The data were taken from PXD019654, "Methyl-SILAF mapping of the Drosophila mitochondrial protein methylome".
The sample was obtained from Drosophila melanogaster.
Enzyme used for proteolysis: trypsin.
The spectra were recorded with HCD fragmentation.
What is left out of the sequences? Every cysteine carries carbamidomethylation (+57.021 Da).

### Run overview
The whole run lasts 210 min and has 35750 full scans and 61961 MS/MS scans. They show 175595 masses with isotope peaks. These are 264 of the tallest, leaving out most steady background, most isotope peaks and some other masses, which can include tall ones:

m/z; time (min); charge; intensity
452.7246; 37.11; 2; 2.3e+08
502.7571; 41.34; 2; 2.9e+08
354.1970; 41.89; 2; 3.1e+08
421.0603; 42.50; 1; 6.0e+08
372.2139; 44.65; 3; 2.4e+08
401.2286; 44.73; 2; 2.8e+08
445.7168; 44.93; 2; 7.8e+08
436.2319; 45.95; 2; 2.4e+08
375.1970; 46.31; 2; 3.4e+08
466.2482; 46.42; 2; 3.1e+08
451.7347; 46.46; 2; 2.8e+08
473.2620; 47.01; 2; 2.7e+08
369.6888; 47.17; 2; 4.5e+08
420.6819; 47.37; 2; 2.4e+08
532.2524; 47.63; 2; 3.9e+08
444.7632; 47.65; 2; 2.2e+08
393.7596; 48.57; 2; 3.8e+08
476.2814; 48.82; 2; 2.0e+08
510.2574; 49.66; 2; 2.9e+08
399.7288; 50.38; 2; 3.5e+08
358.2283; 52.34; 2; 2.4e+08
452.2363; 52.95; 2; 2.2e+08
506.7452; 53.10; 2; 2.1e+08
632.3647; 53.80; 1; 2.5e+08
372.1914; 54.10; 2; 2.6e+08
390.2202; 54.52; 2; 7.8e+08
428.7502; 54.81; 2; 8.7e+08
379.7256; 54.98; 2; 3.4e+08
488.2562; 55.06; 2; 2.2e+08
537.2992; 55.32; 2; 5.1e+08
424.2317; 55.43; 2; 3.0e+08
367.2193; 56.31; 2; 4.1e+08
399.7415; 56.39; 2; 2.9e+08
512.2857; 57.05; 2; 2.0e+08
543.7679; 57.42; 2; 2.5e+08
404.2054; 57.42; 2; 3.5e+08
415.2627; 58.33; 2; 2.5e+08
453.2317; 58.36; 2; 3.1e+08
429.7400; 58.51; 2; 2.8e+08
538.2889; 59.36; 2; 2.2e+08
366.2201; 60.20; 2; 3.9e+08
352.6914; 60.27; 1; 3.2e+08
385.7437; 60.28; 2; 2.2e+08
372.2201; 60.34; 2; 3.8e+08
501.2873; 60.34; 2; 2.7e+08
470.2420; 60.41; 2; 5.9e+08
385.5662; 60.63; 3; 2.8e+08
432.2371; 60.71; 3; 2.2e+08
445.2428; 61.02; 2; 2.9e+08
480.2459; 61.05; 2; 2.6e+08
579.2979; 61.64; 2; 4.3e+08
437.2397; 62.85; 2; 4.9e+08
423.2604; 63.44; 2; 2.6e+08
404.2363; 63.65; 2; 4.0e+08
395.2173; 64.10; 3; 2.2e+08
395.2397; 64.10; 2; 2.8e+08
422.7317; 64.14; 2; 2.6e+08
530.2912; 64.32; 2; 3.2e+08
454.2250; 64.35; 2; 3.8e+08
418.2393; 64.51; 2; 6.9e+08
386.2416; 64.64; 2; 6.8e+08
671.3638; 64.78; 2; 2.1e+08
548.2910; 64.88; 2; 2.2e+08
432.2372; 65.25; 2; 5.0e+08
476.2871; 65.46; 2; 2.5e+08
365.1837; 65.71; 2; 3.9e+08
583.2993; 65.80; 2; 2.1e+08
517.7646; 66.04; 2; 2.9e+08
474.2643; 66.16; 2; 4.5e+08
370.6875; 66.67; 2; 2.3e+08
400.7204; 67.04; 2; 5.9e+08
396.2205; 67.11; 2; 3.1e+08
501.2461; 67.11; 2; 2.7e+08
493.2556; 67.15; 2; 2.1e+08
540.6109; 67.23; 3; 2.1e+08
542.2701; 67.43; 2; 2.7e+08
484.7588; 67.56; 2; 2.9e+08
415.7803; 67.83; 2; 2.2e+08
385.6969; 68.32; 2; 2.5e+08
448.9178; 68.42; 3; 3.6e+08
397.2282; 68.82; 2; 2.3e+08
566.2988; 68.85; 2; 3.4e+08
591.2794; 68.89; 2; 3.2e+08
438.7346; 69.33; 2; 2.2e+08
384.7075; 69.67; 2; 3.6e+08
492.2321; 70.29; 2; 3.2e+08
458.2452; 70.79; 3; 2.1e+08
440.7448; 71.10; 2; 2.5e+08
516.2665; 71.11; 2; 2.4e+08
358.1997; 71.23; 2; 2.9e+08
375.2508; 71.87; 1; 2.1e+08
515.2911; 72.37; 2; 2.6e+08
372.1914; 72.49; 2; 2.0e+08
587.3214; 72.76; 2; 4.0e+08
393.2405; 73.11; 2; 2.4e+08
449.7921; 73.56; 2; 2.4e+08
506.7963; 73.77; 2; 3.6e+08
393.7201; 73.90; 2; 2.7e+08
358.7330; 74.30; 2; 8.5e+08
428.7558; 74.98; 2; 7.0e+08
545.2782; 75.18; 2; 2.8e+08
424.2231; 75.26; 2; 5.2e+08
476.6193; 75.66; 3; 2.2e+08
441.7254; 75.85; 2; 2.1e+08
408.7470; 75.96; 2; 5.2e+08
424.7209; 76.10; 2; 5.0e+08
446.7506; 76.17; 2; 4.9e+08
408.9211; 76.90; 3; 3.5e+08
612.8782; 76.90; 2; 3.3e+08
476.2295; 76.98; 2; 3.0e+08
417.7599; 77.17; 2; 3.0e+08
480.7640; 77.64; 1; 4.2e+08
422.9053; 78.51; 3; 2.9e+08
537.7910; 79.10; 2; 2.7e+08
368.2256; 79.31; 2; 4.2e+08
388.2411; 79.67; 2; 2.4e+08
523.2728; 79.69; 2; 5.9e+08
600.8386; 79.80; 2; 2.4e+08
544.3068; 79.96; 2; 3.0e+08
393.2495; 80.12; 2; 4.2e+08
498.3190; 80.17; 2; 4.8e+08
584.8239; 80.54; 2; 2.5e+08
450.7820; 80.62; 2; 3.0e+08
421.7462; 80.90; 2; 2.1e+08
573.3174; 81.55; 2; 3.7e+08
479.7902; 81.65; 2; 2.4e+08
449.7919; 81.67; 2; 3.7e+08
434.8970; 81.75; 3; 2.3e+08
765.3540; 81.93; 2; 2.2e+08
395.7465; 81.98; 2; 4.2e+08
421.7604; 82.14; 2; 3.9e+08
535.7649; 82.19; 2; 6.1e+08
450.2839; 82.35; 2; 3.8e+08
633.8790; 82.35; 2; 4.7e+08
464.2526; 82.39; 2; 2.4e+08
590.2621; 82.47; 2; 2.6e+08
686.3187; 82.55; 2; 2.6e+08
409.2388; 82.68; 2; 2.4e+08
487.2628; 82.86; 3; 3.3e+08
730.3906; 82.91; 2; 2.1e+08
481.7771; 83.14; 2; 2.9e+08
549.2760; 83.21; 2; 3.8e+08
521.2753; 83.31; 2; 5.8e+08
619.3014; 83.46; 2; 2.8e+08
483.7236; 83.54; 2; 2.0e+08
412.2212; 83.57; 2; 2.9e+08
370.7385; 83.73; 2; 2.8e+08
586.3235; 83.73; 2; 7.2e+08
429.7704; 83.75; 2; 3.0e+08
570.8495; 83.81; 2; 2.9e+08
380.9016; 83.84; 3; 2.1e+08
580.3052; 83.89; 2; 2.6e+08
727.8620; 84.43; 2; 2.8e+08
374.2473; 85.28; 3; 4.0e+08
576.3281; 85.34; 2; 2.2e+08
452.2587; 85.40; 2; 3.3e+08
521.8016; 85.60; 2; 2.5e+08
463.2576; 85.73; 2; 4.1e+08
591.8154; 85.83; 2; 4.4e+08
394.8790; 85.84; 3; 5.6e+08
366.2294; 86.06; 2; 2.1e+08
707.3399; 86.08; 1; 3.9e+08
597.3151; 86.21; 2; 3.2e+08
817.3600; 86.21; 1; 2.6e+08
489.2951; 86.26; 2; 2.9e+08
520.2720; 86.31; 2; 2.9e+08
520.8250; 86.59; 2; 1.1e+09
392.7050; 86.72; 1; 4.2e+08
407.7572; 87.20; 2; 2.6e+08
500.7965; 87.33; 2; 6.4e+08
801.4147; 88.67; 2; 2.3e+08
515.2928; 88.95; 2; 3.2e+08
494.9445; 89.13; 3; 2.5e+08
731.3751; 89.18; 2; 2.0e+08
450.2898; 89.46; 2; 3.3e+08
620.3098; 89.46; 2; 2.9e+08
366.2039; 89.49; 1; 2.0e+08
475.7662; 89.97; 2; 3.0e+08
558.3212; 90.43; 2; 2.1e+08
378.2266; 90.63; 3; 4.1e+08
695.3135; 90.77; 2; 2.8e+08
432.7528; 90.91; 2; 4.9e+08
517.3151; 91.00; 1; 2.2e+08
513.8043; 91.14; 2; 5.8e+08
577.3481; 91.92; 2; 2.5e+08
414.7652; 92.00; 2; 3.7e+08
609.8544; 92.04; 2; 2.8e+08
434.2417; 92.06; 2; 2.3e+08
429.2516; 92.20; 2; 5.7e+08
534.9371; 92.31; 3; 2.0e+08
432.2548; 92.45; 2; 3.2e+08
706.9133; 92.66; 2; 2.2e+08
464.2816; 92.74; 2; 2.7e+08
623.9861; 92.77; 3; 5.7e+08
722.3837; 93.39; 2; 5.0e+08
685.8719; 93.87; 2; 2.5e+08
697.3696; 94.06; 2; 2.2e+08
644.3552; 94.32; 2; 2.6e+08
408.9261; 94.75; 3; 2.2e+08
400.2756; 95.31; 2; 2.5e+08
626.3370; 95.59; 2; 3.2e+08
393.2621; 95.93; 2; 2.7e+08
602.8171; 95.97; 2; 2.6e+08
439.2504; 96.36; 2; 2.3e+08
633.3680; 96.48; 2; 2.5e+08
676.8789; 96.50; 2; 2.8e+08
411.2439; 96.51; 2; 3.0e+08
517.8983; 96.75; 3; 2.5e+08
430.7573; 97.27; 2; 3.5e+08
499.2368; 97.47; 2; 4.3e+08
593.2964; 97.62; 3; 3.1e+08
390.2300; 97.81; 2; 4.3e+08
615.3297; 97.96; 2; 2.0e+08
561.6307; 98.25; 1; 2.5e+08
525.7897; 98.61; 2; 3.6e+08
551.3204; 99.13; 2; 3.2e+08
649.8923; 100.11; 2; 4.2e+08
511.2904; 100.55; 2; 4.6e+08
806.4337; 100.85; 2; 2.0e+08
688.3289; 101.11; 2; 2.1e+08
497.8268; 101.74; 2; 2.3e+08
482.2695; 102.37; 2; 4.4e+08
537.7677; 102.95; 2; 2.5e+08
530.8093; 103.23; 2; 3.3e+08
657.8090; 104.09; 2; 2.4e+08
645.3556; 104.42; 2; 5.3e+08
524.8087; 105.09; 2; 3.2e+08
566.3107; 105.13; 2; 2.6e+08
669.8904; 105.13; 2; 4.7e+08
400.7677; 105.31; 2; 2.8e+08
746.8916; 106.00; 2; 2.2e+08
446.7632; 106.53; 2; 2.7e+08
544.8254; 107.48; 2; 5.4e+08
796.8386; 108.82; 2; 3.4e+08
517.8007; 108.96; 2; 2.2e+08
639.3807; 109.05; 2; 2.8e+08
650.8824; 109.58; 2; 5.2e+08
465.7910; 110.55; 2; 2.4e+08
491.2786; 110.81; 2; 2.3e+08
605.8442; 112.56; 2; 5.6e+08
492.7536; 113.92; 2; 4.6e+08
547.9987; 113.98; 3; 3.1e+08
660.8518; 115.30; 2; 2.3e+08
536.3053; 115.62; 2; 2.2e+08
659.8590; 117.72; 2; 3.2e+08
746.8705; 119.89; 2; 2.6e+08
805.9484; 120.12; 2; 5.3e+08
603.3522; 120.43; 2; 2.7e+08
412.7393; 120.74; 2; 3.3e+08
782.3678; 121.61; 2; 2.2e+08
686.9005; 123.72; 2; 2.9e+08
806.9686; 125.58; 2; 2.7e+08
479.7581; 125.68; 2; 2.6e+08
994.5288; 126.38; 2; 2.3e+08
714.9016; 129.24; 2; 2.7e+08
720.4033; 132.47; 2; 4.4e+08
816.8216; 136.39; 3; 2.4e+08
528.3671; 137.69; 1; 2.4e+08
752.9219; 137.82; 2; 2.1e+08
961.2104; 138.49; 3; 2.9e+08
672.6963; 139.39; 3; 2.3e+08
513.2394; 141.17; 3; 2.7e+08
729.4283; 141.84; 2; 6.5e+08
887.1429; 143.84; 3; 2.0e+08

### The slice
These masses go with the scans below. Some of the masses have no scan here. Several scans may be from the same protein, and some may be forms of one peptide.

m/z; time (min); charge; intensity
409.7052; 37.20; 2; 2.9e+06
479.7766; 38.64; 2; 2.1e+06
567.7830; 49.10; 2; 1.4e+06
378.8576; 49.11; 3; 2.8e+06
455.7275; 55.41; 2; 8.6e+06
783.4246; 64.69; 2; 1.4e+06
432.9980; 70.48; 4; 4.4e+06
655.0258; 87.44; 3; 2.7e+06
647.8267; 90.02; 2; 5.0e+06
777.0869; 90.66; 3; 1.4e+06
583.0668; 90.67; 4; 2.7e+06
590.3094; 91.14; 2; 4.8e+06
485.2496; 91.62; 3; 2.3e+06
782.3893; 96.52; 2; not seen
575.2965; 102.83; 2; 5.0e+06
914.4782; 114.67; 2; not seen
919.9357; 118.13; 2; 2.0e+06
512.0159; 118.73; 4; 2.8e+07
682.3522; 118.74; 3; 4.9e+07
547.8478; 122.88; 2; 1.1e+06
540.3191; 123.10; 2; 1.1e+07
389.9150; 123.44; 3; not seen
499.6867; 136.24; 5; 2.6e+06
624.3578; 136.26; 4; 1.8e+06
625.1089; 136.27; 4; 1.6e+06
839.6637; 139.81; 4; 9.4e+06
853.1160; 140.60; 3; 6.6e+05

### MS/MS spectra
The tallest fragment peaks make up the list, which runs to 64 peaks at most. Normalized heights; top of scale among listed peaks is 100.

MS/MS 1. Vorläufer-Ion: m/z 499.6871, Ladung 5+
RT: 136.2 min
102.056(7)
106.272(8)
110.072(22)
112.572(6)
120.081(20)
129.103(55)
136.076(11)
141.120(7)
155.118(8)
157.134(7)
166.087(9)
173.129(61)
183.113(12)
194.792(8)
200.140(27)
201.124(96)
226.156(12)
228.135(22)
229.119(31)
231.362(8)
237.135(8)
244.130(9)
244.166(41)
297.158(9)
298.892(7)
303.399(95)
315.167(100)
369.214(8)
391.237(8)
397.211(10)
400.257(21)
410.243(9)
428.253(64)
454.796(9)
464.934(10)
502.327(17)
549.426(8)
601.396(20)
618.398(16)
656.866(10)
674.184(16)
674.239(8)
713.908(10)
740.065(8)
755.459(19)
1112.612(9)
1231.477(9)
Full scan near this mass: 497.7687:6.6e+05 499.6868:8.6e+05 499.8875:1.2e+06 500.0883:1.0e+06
Putative peptide: TVNLVDLADKLTVEEVHVKFPK, probability 90%
From: SD11922p (Spn55B, Q7JV69)
Explained peaks:
244.17  y2
391.24  y3
618.40  y5
755.46  y6
1112.61  y9
656.87  y11^2+
201.12  b2
315.17  b3
428.25  b4
129.10  y1-H2O
226.16  y2-H2O
183.11  b2-H2O
297.16  b3-H2O
410.24  b4-H2O
173.13  a2
400.26  a4
200.14  internal NL-CO
228.14  internal NL
229.12  internal DL
237.14  internal VH
244.13  internal DK
102.06  E immonium
110.07  H immonium
120.08  F immonium

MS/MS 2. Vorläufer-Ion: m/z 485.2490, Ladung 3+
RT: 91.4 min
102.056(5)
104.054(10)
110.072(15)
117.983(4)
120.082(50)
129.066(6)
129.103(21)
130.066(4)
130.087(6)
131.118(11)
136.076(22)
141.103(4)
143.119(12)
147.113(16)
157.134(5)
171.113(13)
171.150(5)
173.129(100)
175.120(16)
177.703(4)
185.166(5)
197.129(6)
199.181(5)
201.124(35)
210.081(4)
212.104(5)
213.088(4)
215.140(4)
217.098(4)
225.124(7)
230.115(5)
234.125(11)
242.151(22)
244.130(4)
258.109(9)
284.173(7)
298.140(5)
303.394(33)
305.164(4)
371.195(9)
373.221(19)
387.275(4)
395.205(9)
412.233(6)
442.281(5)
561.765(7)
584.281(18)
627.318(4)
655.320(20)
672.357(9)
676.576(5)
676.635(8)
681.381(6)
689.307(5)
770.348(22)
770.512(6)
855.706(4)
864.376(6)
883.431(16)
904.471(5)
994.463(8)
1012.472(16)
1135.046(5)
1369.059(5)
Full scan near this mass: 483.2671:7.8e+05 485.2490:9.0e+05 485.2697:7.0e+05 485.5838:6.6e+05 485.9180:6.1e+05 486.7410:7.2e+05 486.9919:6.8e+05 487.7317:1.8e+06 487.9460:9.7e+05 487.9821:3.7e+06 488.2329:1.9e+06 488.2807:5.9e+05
Putative peptide: SLIQELDAGDQHK, probability 99%
From: serine--tRNA ligase (SerRS-m, Q9VF85)
Explained peaks:
147.11  y1
284.17  y2
412.23  y3
584.28  y5
655.32  y6
770.35  y7
883.43  y8
1012.47  y9
627.32  y11^2+
201.12  b2
129.10  y1-H2O
130.09  y1-NH3
395.21  y3-NH3
994.46  y9-H2O
561.77  y10-H2O^2+
173.13  a2
129.07  internal AG
230.12  internal QE-CO
242.15  internal IQ
258.11  internal QE
371.20  internal IQE
102.06  E immonium
110.07  H immonium

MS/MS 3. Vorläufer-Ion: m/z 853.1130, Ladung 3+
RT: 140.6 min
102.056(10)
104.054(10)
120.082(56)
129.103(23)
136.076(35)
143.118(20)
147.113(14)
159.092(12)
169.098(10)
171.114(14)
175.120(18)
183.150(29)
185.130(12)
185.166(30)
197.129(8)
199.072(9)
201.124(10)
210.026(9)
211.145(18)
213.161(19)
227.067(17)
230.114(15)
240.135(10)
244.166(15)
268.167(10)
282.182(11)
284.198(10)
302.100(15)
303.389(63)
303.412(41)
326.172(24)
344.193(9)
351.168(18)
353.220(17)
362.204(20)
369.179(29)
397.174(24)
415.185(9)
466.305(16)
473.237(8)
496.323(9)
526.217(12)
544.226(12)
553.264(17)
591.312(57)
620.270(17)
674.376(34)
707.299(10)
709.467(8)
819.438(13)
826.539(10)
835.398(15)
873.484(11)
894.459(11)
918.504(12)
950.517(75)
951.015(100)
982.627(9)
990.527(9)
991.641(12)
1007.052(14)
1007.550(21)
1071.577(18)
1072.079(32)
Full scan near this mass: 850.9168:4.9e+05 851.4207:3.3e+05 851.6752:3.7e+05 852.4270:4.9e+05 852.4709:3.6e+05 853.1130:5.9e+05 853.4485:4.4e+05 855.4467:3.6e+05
Putative peptide: EDGIEIPAVLRPFMDNQELITR at M+1, probability 90%
From: serine--tRNA ligase (SerRS-m, Q9VF85)
Explained peaks:
175.12  y1
873.48  y7
950.52  y16^2+
1007.05  y17^2+
1071.58  y18^2+
302.10  b3
415.19  b4
544.23  b5
227.07  b2-H2O
397.17  b4-H2O
526.22  b5-H2O
102.06  a1
268.17  internal PAV
282.18  internal IPA
284.20  internal AVL
104.05  M immonium
120.08  F immonium
951.02  y16^2+ isotope
1007.55  y17^2+ isotope
1072.08  y18^2+ isotope

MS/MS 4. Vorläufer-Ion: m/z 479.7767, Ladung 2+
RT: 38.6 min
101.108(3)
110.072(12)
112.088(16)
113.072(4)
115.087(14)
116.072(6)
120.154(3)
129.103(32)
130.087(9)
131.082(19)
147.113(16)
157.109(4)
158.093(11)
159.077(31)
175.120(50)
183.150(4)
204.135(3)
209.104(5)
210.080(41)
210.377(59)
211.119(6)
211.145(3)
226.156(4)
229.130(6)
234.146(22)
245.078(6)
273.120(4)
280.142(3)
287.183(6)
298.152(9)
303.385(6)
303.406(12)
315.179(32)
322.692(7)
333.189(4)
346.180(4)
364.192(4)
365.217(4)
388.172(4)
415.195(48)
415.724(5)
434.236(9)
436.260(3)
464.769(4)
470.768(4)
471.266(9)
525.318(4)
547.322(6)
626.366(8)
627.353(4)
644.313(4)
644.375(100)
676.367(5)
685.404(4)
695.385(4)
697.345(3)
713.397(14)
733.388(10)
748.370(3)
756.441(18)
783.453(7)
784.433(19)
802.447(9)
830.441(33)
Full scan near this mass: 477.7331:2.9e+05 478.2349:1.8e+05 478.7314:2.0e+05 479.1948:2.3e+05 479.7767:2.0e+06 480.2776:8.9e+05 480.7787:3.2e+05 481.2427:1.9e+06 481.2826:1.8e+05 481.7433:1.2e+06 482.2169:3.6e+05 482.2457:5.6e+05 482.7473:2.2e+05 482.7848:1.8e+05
Putative peptide: SARPLTSAR, probability 99%
From: Large ribosomal subunit protein uL18m (mRpL18, Q7JVK1)
Explained peaks:
175.12  y1
333.19  y3
434.24  y4
547.32  y5
644.38  y6
322.69  y6^2+
436.26  y8^2+
159.08  b2
315.18  b3
525.32  b5
626.37  b6
713.40  b7
784.43  b8
157.11  y1-H2O
158.09  y1-NH3
229.13  y2-NH3
627.35  y6-NH3
783.45  y7-NH3
298.15  b3-NH3
695.39  b7-H2O
131.08  a2
287.18  a3
685.40  a7
756.44  a8
470.77  precursor-H2O^2+
471.27  precursor-NH3^2+
183.15  internal PL-CO
211.15  internal PL
112.09  R-NH3 immonium

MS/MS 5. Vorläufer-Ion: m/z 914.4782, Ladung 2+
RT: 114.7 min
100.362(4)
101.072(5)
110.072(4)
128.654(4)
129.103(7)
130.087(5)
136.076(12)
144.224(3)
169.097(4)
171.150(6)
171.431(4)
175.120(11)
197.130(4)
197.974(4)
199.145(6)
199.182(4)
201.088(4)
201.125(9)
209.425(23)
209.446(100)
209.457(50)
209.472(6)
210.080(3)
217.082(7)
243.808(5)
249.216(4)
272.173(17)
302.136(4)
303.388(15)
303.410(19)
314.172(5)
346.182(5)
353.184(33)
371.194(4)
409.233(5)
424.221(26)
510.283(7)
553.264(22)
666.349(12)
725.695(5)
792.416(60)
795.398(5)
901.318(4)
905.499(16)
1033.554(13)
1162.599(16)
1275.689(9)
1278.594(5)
Putative peptide: [Gln->pyro-Glu]-QLQAELEQLPNATHPR, probability 99%
From: serine--tRNA ligase (SerRS-m, Q9VF85)
Explained peaks:
175.12  y1
272.17  y2
409.23  y3
510.28  y4
792.42  y7
905.50  y8
1033.55  y9
1162.60  y10
1275.69  y11
353.18  b3
424.22  b4
553.26  b5
666.35  b6
795.40  b7
197.13  a2
201.09  internal AE
314.17  internal AEL
371.19  internal LEQ
101.07  Q immonium
110.07  H immonium

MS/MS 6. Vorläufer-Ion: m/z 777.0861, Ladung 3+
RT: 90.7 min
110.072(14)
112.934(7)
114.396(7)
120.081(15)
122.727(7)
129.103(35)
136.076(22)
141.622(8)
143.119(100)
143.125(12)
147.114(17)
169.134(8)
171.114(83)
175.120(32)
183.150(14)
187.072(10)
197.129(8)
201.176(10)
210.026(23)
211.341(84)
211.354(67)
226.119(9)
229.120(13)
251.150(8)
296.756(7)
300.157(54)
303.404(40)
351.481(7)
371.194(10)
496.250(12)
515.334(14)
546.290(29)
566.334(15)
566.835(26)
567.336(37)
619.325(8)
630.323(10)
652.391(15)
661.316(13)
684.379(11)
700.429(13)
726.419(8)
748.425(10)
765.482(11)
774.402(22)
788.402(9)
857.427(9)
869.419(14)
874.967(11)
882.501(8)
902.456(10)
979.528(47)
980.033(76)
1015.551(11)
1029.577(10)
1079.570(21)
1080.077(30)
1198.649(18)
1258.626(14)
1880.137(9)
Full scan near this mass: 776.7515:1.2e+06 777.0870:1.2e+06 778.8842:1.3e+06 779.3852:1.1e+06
Putative peptide: AVEAPIHRPVPTSAQLDELER at M+1, probability 90%
From: serine--tRNA ligase (SerRS-m, Q9VF85)
Explained peaks:
175.12  y1
546.29  y4
661.32  y5
774.40  y6
902.46  y7
1258.63  y11
979.53  y17^2+
1079.57  y19^2+
171.11  b2
300.16  b3
371.19  b4
143.12  a2
700.43  internal PIHRPV
110.07  H immonium
980.03  y17^2+ isotope
1080.08  y19^2+ isotope

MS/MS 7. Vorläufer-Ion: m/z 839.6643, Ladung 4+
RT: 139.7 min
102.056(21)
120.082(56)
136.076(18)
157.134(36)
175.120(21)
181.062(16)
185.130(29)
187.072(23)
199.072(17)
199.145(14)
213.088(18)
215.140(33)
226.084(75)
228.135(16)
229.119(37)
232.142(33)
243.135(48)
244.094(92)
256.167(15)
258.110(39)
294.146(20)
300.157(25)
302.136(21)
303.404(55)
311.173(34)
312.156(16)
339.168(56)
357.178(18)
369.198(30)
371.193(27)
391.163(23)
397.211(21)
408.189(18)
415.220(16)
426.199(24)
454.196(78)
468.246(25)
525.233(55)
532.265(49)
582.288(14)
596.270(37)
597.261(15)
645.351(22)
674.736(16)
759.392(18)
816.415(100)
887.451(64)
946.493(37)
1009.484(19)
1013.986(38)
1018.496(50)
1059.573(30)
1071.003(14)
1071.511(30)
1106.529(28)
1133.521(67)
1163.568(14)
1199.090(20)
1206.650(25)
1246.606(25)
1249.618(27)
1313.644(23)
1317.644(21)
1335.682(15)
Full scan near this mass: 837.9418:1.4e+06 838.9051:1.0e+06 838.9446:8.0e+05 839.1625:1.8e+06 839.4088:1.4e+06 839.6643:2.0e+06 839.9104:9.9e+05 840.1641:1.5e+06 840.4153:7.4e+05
Putative peptide: ENLDAAIETALANPVDHNFAIDMAGNLYHGR at M+3, probability 98%
From: Small ribosomal subunit protein mS26 (mRpS26, Q9VVN2)
Explained peaks:
175.12  y1
232.14  y2
369.20  y3
532.27  y4
645.35  y5
759.39  y6
816.42  y7
887.45  y8
1018.50  y9
1133.52  y10
1246.61  y11
1317.64  y12
1013.99  y18^2+
1071.00  y19^2+
1106.53  y20^2+
1313.64  y24^2+
244.09  b2
357.18  b3
226.08  b2-H2O
339.17  b3-H2O
454.20  b4-H2O
525.23  b5-H2O
596.27  b6-H2O
597.26  b6-NH3
1009.48  b19-H2O^2+
102.06  a1
157.13  internal AI-CO
185.13  internal AI
187.07  internal DA
215.14  internal IE-CO
228.14  internal NL
229.12  internal LD
243.14  internal IE
256.17  internal AAI
258.11  internal DAA
300.16  internal LDA
302.14  internal ETA
311.17  internal NPV
312.16  internal PVD
371.19  internal LDAA
415.22  internal AIET
426.20  internal NPVD
120.08  F immonium
136.08  Y immonium
1071.51  y19^2+ isotope

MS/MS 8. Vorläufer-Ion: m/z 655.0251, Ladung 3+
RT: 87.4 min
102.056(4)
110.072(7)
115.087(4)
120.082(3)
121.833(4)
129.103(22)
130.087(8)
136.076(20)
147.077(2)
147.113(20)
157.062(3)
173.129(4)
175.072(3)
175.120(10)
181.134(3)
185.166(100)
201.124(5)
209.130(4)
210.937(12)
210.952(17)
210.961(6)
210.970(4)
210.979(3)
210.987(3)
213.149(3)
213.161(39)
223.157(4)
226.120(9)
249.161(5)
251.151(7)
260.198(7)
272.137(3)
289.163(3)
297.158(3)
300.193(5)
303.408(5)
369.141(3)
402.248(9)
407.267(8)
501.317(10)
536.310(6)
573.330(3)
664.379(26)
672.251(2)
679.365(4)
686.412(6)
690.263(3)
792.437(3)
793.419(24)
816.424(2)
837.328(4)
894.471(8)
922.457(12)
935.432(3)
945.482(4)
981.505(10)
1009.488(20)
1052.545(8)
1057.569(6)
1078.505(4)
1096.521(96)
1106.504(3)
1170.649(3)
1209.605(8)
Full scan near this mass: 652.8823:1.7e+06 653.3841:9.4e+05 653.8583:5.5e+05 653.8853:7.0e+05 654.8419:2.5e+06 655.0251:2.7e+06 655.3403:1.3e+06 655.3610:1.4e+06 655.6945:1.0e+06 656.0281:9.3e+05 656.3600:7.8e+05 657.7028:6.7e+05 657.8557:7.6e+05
Putative peptide: IKELTTPQASTEYVINR, probability 99%
From: Large ribosomal subunit protein uL18m (mRpL18, Q7JVK1)
Explained peaks:
175.12  y1
289.16  y2
402.25  y3
501.32  y4
664.38  y5
793.42  y6
894.47  y7
981.51  y8
1052.55  y9
686.41  b6
1170.65  b11
272.14  y2-NH3
297.16  internal PQA
102.06  E immonium
136.08  Y immonium

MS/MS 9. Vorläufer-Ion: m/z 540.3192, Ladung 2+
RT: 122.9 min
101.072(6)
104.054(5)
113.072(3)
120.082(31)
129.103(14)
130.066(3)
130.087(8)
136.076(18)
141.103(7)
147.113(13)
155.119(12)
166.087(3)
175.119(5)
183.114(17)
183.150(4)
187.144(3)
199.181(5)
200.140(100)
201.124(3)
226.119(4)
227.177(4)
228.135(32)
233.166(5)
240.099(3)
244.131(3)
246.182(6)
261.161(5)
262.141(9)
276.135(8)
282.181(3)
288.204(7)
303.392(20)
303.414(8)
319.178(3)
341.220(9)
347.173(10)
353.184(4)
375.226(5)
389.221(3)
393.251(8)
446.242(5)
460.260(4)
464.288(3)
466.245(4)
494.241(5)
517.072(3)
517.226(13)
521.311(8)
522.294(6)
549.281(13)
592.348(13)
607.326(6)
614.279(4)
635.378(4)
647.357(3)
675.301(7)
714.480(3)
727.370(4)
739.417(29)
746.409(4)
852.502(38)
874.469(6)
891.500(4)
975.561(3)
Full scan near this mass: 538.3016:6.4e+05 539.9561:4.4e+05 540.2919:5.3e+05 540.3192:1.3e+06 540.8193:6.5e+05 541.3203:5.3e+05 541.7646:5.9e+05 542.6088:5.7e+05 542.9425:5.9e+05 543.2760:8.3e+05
Putative peptide: NILFAGAFVK, probability 99%
From: SD11922p (Spn55B, Q7JV69)
Explained peaks:
147.11  y1
246.18  y2
393.25  y3
464.29  y4
521.31  y5
261.16  y5^2+
592.35  y6
739.42  y7
852.50  y8
228.14  b2
341.22  b3
129.10  y1-H2O
130.09  y1-NH3
200.14  a2
199.18  internal IL-CO
227.18  internal IL
276.14  internal FAG
347.17  internal FAGA
389.22  internal LFAG
120.08  F immonium

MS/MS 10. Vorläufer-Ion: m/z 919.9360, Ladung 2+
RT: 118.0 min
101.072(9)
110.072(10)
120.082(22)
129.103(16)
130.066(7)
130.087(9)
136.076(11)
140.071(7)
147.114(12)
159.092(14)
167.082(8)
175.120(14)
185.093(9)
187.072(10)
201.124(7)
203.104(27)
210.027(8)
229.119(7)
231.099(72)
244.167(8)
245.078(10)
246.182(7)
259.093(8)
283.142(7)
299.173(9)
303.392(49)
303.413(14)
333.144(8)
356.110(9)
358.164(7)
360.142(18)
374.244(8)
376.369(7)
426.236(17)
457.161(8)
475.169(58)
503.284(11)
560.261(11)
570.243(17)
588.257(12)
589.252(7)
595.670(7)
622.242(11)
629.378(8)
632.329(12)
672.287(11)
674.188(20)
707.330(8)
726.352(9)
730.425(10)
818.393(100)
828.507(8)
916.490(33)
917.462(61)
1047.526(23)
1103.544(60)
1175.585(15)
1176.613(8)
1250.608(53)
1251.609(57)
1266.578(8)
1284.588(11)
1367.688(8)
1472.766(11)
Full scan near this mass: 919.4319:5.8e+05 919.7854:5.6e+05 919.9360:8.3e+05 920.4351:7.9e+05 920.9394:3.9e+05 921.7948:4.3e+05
Putative peptide: TEEDIFWVGEEEQVK at M+1, probability 99%
From: SD11922p (Spn55B, Q7JV69)
Explained peaks:
147.11  y1
246.18  y2
374.24  y3
503.28  y4
632.33  y5
818.39  y7
917.46  y8
1103.54  y9
1250.61  y10
231.10  b2
360.14  b3
475.17  b4
588.26  b5
129.10  y1-H2O
130.09  y1-NH3
457.16  b4-H2O
570.24  b5-H2O
203.10  a2
560.26  a5
187.07  internal GE
201.12  internal DI-CO
229.12  internal DI
245.08  internal ED
259.09  internal EE
358.16  internal EDI
101.07  Q immonium
120.08  F immonium
159.09  W immonium
1251.61  y10 isotope

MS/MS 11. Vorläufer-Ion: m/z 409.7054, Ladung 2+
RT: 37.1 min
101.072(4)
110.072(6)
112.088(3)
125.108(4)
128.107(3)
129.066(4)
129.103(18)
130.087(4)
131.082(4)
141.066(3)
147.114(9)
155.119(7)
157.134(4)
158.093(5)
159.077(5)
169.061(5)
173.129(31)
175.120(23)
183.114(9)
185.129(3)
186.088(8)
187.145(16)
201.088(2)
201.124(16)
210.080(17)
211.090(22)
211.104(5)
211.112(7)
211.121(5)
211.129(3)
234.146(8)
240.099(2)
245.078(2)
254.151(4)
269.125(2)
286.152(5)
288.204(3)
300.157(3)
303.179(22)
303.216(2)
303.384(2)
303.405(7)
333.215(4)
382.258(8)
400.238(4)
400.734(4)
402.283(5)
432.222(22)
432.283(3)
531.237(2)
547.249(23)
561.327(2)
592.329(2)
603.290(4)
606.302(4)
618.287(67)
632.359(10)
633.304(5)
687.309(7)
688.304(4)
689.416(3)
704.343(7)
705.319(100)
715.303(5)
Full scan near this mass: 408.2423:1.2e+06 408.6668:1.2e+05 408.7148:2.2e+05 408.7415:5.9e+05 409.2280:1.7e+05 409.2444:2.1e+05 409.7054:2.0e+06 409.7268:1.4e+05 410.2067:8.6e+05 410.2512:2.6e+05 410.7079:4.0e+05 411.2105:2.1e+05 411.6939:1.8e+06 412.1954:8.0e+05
Putative peptide: LSADEQR, probability 99%
From: Uncharacterized protein (Dmel\CG15386, Q9VQ88)
Explained peaks:
175.12  y1
303.18  y2
432.22  y3
547.25  y4
618.29  y5
705.32  y6
201.12  b2
158.09  y1-NH3
286.15  y2-NH3
687.31  y6-H2O
183.11  b2-H2O
254.15  b3-H2O
173.13  a2
131.08  internal SA-CO
141.07  internal SA-H2O
159.08  internal SA
245.08  internal DE
101.07  Q immonium
112.09  R-NH3 immonium

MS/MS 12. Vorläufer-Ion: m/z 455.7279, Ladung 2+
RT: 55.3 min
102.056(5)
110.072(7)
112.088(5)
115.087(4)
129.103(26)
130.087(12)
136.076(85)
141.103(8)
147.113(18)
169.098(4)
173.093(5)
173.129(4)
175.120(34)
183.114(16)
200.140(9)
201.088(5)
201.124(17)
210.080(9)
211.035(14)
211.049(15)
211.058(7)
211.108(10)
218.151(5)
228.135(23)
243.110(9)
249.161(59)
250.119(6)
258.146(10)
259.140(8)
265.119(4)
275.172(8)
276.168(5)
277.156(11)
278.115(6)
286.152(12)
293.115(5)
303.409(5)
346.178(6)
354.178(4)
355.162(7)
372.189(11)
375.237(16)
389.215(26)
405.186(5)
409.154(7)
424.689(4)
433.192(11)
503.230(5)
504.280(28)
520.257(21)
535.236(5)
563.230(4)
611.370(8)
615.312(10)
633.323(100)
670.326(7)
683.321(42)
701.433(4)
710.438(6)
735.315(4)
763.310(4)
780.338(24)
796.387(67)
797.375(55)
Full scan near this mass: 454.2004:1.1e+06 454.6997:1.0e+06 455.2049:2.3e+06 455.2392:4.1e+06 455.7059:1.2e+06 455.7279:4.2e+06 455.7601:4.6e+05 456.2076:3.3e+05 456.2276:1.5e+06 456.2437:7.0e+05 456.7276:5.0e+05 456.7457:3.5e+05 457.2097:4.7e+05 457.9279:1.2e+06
Putative peptide: INYMNQK, probability 99%
From: SD11922p (Spn55B, Q7JV69)
Explained peaks:
147.11  y1
275.17  y2
389.22  y3
520.26  y4
683.32  y5
228.14  b2
129.10  y1-H2O
130.09  y1-NH3
258.15  y2-NH3
372.19  y3-NH3
503.23  y4-NH3
780.34  y6-NH3
211.11  b2-NH3
200.14  a2
409.15  internal NYM
136.08  Y immonium
Probable second peptide in the scan: IYEEVTR (2+, m/z 455.24): y1 175.12, y2 276.17, b2 277.16, y3 375.24, y4 504.28, y5 633.32, y6 796.39

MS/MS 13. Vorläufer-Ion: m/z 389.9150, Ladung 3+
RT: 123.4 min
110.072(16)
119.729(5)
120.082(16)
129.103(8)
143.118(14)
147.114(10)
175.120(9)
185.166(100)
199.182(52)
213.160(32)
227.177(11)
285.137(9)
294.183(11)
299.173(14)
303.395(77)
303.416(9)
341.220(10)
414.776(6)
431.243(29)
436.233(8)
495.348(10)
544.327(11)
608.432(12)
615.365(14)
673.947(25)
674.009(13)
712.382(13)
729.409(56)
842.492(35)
Putative peptide: LVLLNALHFK, probability 99%
From: SD11922p (Spn55B, Q7JV69)
Explained peaks:
147.11  y1
294.18  y2
431.24  y3
544.33  y4
615.37  y5
729.41  y6
842.49  y7
213.16  b2
129.10  y1-H2O
712.38  y6-NH3
185.17  a2
199.18  internal LL-CO
227.18  internal LL
285.14  internal HF
299.17  internal LNA
341.22  internal LLN
436.23  internal NALH
110.07  H immonium
120.08  F immonium

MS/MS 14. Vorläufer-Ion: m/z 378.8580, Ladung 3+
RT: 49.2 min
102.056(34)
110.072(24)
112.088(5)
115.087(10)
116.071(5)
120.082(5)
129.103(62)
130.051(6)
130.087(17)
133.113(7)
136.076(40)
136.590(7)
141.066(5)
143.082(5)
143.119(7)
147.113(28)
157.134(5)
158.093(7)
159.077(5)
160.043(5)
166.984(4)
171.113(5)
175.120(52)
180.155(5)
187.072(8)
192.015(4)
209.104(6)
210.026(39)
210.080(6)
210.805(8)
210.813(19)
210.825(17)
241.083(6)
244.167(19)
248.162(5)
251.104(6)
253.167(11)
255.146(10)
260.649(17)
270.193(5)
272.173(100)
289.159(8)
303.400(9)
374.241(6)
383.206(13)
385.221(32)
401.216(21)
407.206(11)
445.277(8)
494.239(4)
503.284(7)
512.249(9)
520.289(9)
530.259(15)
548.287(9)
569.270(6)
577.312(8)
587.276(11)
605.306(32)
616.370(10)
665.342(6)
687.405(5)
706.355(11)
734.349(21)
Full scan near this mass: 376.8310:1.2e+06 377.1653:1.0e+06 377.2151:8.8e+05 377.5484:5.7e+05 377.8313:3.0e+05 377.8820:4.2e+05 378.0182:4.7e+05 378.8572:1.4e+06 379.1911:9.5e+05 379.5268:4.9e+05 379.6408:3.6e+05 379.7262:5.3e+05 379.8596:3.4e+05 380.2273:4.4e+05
Putative peptide: LRDYGEEPR, probability 99%
From: serine--tRNA ligase (SerRS-m, Q9VF85)
Explained peaks:
175.12  y1
272.17  y2
136.59  y2^2+
401.22  y3
530.26  y4
587.28  y5
270.19  b2
385.22  b3
548.29  b4
605.31  b5
734.35  b6
158.09  y1-NH3
255.15  y2-NH3
383.21  y3-H2O
512.25  y4-H2O
569.27  y5-H2O
253.17  b2-NH3
520.29  a4
577.31  a5
706.36  a6
159.08  internal GE-CO
187.07  internal GE
102.06  E immonium
112.09  R-NH3 immonium
136.08  Y immonium

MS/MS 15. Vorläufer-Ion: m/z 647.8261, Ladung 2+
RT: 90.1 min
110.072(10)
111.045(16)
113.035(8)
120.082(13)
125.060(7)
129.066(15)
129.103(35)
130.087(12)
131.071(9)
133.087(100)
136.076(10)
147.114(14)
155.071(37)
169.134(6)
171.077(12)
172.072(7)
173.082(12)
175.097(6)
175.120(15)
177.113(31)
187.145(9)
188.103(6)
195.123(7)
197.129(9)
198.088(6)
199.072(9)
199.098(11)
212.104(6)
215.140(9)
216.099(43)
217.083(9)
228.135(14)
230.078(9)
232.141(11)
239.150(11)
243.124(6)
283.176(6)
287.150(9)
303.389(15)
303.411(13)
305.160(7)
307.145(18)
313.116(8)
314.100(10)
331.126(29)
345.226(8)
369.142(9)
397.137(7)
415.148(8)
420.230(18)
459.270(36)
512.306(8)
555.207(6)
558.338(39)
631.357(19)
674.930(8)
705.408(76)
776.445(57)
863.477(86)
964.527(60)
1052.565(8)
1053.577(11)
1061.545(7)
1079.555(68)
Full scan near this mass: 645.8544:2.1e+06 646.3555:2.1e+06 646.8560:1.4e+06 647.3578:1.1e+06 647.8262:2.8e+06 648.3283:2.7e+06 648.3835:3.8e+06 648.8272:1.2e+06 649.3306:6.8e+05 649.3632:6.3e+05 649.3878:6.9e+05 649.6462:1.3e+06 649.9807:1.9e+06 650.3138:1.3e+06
Putative peptide: TNDTSAFVNLGR, probability 99%
From: Large ribosomal subunit protein uL18m (mRpL18, Q7JVK1)
Explained peaks:
175.12  y1
232.14  y2
345.23  y3
459.27  y4
558.34  y5
705.41  y6
776.45  y7
863.48  y8
964.53  y9
1079.56  y10
216.10  b2
331.13  b3
1061.55  y10-H2O
198.09  b2-H2O
199.07  b2-NH3
313.12  b3-H2O
314.10  b3-NH3
415.15  b4-NH3
188.10  a2
217.08  internal DT
228.14  internal NL
230.08  internal ND
120.08  F immonium

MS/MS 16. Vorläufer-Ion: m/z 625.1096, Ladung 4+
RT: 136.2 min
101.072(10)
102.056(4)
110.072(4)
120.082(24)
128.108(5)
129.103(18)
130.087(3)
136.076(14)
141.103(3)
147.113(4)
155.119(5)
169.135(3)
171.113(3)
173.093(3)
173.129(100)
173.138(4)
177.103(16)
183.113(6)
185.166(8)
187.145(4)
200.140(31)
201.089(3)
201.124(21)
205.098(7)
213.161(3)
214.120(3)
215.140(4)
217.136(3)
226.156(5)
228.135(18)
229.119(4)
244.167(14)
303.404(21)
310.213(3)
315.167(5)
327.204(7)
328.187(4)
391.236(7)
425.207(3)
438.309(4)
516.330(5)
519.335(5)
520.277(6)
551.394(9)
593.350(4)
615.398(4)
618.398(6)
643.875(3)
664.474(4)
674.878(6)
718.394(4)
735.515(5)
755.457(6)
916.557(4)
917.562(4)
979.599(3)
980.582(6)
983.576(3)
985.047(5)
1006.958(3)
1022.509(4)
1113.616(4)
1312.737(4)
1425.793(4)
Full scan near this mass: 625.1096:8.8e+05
Putative peptide: TVNLVDLADKLTVEEVHVKFPK at M+3, probability 99%
From: SD11922p (Spn55B, Q7JV69)
Explained peaks:
147.11  y1
244.17  y2
391.24  y3
519.34  y4
618.40  y5
755.46  y6
983.58  y8
1312.74  y11
1425.79  y12
201.12  b2
315.17  b3
129.10  y1-H2O
130.09  y1-NH3
226.16  y2-H2O
183.11  b2-H2O
173.13  a2
185.17  internal LV-CO
187.15  internal LT-CO
200.14  internal NL-CO
213.16  internal LV
214.12  internal VN
215.14  internal LT
228.14  internal NL
229.12  internal DL
327.20  internal VNL
328.19  internal LVD
102.06  E immonium
110.07  H immonium
120.08  F immonium

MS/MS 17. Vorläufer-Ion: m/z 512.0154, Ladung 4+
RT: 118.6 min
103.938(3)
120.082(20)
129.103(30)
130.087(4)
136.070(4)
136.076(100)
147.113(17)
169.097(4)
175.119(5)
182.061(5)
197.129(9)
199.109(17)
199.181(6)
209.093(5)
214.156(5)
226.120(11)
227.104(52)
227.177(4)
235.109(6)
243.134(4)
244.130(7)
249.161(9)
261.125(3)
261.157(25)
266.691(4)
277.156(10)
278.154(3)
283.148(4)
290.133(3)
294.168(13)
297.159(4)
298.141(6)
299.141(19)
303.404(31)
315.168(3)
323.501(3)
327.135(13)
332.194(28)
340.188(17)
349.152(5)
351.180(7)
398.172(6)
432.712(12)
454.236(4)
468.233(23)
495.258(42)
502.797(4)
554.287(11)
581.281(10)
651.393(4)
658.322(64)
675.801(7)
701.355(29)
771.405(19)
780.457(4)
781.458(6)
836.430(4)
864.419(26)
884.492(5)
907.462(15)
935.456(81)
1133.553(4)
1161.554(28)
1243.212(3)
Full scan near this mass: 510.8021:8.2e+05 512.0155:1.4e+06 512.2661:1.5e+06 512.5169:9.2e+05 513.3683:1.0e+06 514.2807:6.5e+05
Putative peptide: RHPYFYAPELLYYANK, probability 99%
From: Albumin (ALB, P02769, Bos taurus), a common contaminant
Explained peaks:
147.11  y1
261.16  y2
332.19  y3
495.26  y4
658.32  y5
771.41  y6
884.49  y7
294.17  b2
554.29  b4
701.36  b5
351.18  b5^2+
864.42  b6
432.71  b6^2+
935.46  b7
468.23  b7^2+
1161.55  b9
581.28  b9^2+
129.10  y1-H2O
130.09  y1-NH3
244.13  y2-NH3
315.17  y3-NH3
907.46  a7
1133.55  a9
169.10  internal AP
199.11  internal PE-CO
199.18  internal LL-CO
209.09  internal PE-H2O
227.10  internal PE
227.18  internal LL
235.11  internal YA
243.13  internal EL
249.16  internal LY-CO
261.13  internal PY
277.16  internal LY
298.14  internal APE
299.14  internal YY-CO
327.14  internal YY
340.19  internal PEL
349.15  internal YAN
398.17  internal YYA
120.08  F immonium
136.08  Y immonium

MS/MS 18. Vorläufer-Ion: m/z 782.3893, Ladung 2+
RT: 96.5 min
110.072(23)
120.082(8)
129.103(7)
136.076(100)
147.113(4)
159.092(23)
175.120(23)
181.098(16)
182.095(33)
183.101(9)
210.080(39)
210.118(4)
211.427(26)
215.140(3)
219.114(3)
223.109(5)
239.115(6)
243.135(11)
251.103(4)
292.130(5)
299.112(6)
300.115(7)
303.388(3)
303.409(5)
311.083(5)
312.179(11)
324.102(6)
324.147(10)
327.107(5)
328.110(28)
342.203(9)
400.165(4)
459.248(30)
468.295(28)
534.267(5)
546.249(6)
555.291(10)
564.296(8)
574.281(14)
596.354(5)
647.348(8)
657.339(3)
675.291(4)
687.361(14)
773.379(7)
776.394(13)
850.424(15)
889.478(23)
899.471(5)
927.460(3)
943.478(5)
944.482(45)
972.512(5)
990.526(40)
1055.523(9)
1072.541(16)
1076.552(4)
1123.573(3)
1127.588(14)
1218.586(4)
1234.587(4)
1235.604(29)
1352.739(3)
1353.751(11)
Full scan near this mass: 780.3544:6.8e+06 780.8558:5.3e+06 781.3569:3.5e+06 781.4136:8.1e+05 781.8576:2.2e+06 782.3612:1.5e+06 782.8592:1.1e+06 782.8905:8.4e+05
Putative peptide: SYWHTLEINTSGR, probability 90%
From: Large ribosomal subunit protein uL18m (mRpL18, Q7JVK1)
Explained peaks:
175.12  y1
534.27  y5
647.35  y6
776.39  y7
889.48  y8
990.53  y9
1127.59  y10
564.30  y10^2+
657.34  y11^2+
251.10  b2
675.29  b5
972.51  y9-H2O
555.29  y10-H2O^2+
223.11  a2
773.38  precursor-H2O^2+
110.07  H immonium
136.08  Y immonium
159.09  W immonium

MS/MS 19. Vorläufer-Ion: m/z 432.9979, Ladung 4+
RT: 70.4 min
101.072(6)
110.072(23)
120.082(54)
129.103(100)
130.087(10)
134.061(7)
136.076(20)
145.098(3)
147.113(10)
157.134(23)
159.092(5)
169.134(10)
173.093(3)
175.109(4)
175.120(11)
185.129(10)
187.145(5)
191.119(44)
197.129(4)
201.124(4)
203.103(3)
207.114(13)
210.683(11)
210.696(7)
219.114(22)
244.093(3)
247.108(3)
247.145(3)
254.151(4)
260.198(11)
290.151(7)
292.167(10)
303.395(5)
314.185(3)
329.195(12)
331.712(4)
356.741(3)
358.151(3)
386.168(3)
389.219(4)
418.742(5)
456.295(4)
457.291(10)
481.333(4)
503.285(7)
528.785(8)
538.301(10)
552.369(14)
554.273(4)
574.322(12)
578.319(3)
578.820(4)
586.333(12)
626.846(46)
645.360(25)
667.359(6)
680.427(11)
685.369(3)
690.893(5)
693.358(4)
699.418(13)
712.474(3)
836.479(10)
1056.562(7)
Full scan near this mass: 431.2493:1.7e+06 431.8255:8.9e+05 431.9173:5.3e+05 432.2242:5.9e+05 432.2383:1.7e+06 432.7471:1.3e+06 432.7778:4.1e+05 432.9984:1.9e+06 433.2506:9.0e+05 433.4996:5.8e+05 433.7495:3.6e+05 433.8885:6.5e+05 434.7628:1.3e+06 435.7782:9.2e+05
Putative peptide: IAYKPVGYHLEKPGR at M+1, probability 99%
From: Large ribosomal subunit protein uL18m (mRpL18, Q7JVK1)
Explained peaks:
175.12  y1
329.20  y3
457.29  y4
586.33  y5
699.42  y6
836.48  y7
418.74  y7^2+
1056.56  y9
528.79  y9^2+
578.32  y10^2+
626.85  y11^2+
690.89  y12^2+
185.13  b2
157.13  a2
254.15  internal PVG
358.15  internal GYH
389.22  internal YKP
554.27  internal PVGYH
667.36  internal PVGYHL
110.07  H immonium
136.08  Y immonium
578.82  y10^2+ isotope

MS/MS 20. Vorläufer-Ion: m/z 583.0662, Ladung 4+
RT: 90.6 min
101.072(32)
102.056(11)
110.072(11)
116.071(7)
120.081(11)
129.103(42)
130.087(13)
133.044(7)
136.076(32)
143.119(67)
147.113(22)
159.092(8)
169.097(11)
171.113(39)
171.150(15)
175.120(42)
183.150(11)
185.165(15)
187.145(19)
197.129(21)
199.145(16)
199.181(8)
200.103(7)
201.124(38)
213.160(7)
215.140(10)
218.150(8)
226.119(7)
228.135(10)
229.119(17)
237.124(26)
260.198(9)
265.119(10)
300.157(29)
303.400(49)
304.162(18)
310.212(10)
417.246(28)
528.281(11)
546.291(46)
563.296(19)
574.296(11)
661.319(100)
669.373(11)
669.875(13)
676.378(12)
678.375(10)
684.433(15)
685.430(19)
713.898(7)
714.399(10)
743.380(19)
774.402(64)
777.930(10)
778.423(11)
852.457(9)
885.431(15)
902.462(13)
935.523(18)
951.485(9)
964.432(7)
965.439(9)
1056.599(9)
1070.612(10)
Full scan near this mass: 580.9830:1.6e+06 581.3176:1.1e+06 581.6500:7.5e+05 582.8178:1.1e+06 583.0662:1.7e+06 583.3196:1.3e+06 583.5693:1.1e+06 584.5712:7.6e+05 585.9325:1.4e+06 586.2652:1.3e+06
Putative peptide: AVEAPIHRPVPTSAQLDELER at M+1, probability 99%
From: serine--tRNA ligase (SerRS-m, Q9VF85)
Explained peaks:
175.12  y1
304.16  y2
417.25  y3
546.29  y4
661.32  y5
774.40  y6
902.46  y7
171.11  b2
300.16  b3
1070.61  b10
678.38  b13^2+
713.90  b14^2+
777.93  b15^2+
528.28  y4-H2O
885.43  y7-NH3
669.37  b13-H2O^2+
143.12  a2
169.10  internal AP
197.13  internal PV
200.10  internal AQ
201.12  internal VE-CO
229.12  internal VE
101.07  Q immonium
102.06  E immonium
110.07  H immonium
669.88  b13-H2O^2+ isotope
714.40  b14^2+ isotope

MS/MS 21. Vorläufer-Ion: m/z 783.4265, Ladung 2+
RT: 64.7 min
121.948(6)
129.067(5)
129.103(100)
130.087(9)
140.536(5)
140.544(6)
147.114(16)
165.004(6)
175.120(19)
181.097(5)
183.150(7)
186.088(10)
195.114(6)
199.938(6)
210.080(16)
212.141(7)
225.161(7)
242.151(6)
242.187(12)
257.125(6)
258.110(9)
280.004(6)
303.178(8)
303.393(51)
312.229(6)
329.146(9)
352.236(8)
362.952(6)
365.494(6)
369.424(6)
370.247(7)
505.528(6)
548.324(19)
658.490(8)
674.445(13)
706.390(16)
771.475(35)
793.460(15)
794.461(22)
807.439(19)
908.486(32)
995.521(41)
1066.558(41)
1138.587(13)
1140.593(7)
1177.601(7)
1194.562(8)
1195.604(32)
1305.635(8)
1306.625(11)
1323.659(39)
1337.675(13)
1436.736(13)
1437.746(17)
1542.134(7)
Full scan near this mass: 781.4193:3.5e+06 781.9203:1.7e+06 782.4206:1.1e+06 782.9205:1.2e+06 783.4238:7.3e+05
Putative peptide: KLQEASTTSAPIYR at M+1, probability 99%
From: Uncharacterized protein (Dmel\CG15386, Q9VQ88)
Explained peaks:
175.12  y1
548.32  y4
706.39  y6
807.44  y7
908.49  y8
995.52  y9
1066.56  y10
1195.60  y11
1323.66  y12
1436.74  y13
242.19  b2
370.25  b3
1306.63  y12-NH3
225.16  b2-NH3
352.24  b3-H2O
242.15  internal LQ
258.11  internal QE
329.15  internal QEA
1437.75  y13 isotope

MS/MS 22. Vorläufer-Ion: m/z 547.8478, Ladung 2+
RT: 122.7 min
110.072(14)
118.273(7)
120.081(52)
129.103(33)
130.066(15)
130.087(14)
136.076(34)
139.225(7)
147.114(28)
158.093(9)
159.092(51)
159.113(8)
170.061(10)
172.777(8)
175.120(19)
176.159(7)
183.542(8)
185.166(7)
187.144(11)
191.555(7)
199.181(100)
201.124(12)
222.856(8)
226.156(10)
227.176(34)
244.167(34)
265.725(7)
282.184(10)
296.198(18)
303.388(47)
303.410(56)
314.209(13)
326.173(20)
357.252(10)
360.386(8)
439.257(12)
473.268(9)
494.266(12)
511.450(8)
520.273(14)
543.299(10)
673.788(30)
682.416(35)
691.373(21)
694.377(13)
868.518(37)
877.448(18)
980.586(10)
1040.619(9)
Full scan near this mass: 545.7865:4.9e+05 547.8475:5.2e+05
Putative peptide: LISVPDILPK, probability 99%
From: serine--tRNA ligase (SerRS-m, Q9VF85)
Explained peaks:
147.11  y1
244.17  y2
357.25  y3
682.42  y6
868.52  y8
227.18  b2
314.21  b3
129.10  y1-H2O
130.09  y1-NH3
226.16  y2-H2O
296.20  b3-H2O
199.18  a2
326.17  internal PDI
439.26  internal PDIL

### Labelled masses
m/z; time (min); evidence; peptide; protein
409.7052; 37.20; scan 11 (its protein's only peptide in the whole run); LSADEQR; Uncharacterized protein (Q9VQ88) (rests on one peptide)
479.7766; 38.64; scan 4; SARPLTSAR; mRpL18
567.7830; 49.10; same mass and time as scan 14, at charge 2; LRDYGEEPR; SerRS-m
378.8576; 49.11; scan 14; LRDYGEEPR; SerRS-m
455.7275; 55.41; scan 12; INYMNQK; Spn55B
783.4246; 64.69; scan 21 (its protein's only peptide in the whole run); KLQEASTTSAPIYR at M+1; Uncharacterized protein (Q9VQ88) (rests on one peptide)
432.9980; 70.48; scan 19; IAYKPVGYHLEKPGR at M+1; mRpL18
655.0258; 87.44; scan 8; IKELTTPQASTEYVINR; mRpL18
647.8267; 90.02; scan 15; TNDTSAFVNLGR; mRpL18
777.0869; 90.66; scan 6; AVEAPIHRPVPTSAQLDELER at M+1; SerRS-m
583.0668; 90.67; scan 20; AVEAPIHRPVPTSAQLDELER at M+1; SerRS-m
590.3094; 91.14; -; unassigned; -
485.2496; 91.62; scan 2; SLIQELDAGDQHK; SerRS-m
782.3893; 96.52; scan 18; SYWHTLEINTSGR; mRpL18
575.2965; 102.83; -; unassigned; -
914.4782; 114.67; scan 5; [Gln->pyro-Glu]-QLQAELEQLPNATHPR; SerRS-m
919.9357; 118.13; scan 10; TEEDIFWVGEEEQVK at M+1; Spn55B
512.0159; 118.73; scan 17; RHPYFYAPELLYYANK; ALB of Bos taurus, a contaminant
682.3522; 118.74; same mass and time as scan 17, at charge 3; RHPYFYAPELLYYANK; ALB of Bos taurus, a contaminant
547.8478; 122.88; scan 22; LISVPDILPK; SerRS-m
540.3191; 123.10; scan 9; NILFAGAFVK; Spn55B
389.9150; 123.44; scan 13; LVLLNALHFK; Spn55B
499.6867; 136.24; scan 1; TVNLVDLADKLTVEEVHVKFPK; Spn55B
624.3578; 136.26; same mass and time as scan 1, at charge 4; TVNLVDLADKLTVEEVHVKFPK; Spn55B
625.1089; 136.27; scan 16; TVNLVDLADKLTVEEVHVKFPK at M+3; Spn55B
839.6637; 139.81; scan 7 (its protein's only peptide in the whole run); ENLDAAIETALANPVDHNFAIDMAGNLYHGR at M+3; mRpS26 (rests on one peptide)
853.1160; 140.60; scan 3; EDGIEIPAVLRPFMDNQELITR at M+1; SerRS-m

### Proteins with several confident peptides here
- Scans 1, 9, 10, 12, 13 and 16: 5 peptides of SD11922p (Spn55B, Q7JV69). These scans cover residues 161-170, 182-203, 250-271 and 363-372 of its 374 residues.
- Scans 2, 3, 5, 6, 14, 20 and 22: 6 peptides of serine--tRNA ligase (SerRS-m, Q9VF85). These scans cover residues 26-46, 62-74, 77-101, 172-181 and 381-402 of its 417 residues.
- Scans 4, 8, 15, 18 and 19: 5 peptides of Large ribosomal subunit protein uL18m (mRpL18, Q7JVK1). These scans cover residues 4-12, 17-33, 43-70 and 101-112 of its 186 residues.
- Scans 11 and 21: 2 peptides of Uncharacterized protein (Dmel\CG15386, Q9VQ88). These scans cover residues 46-52 and 59-72 of its 77 residues.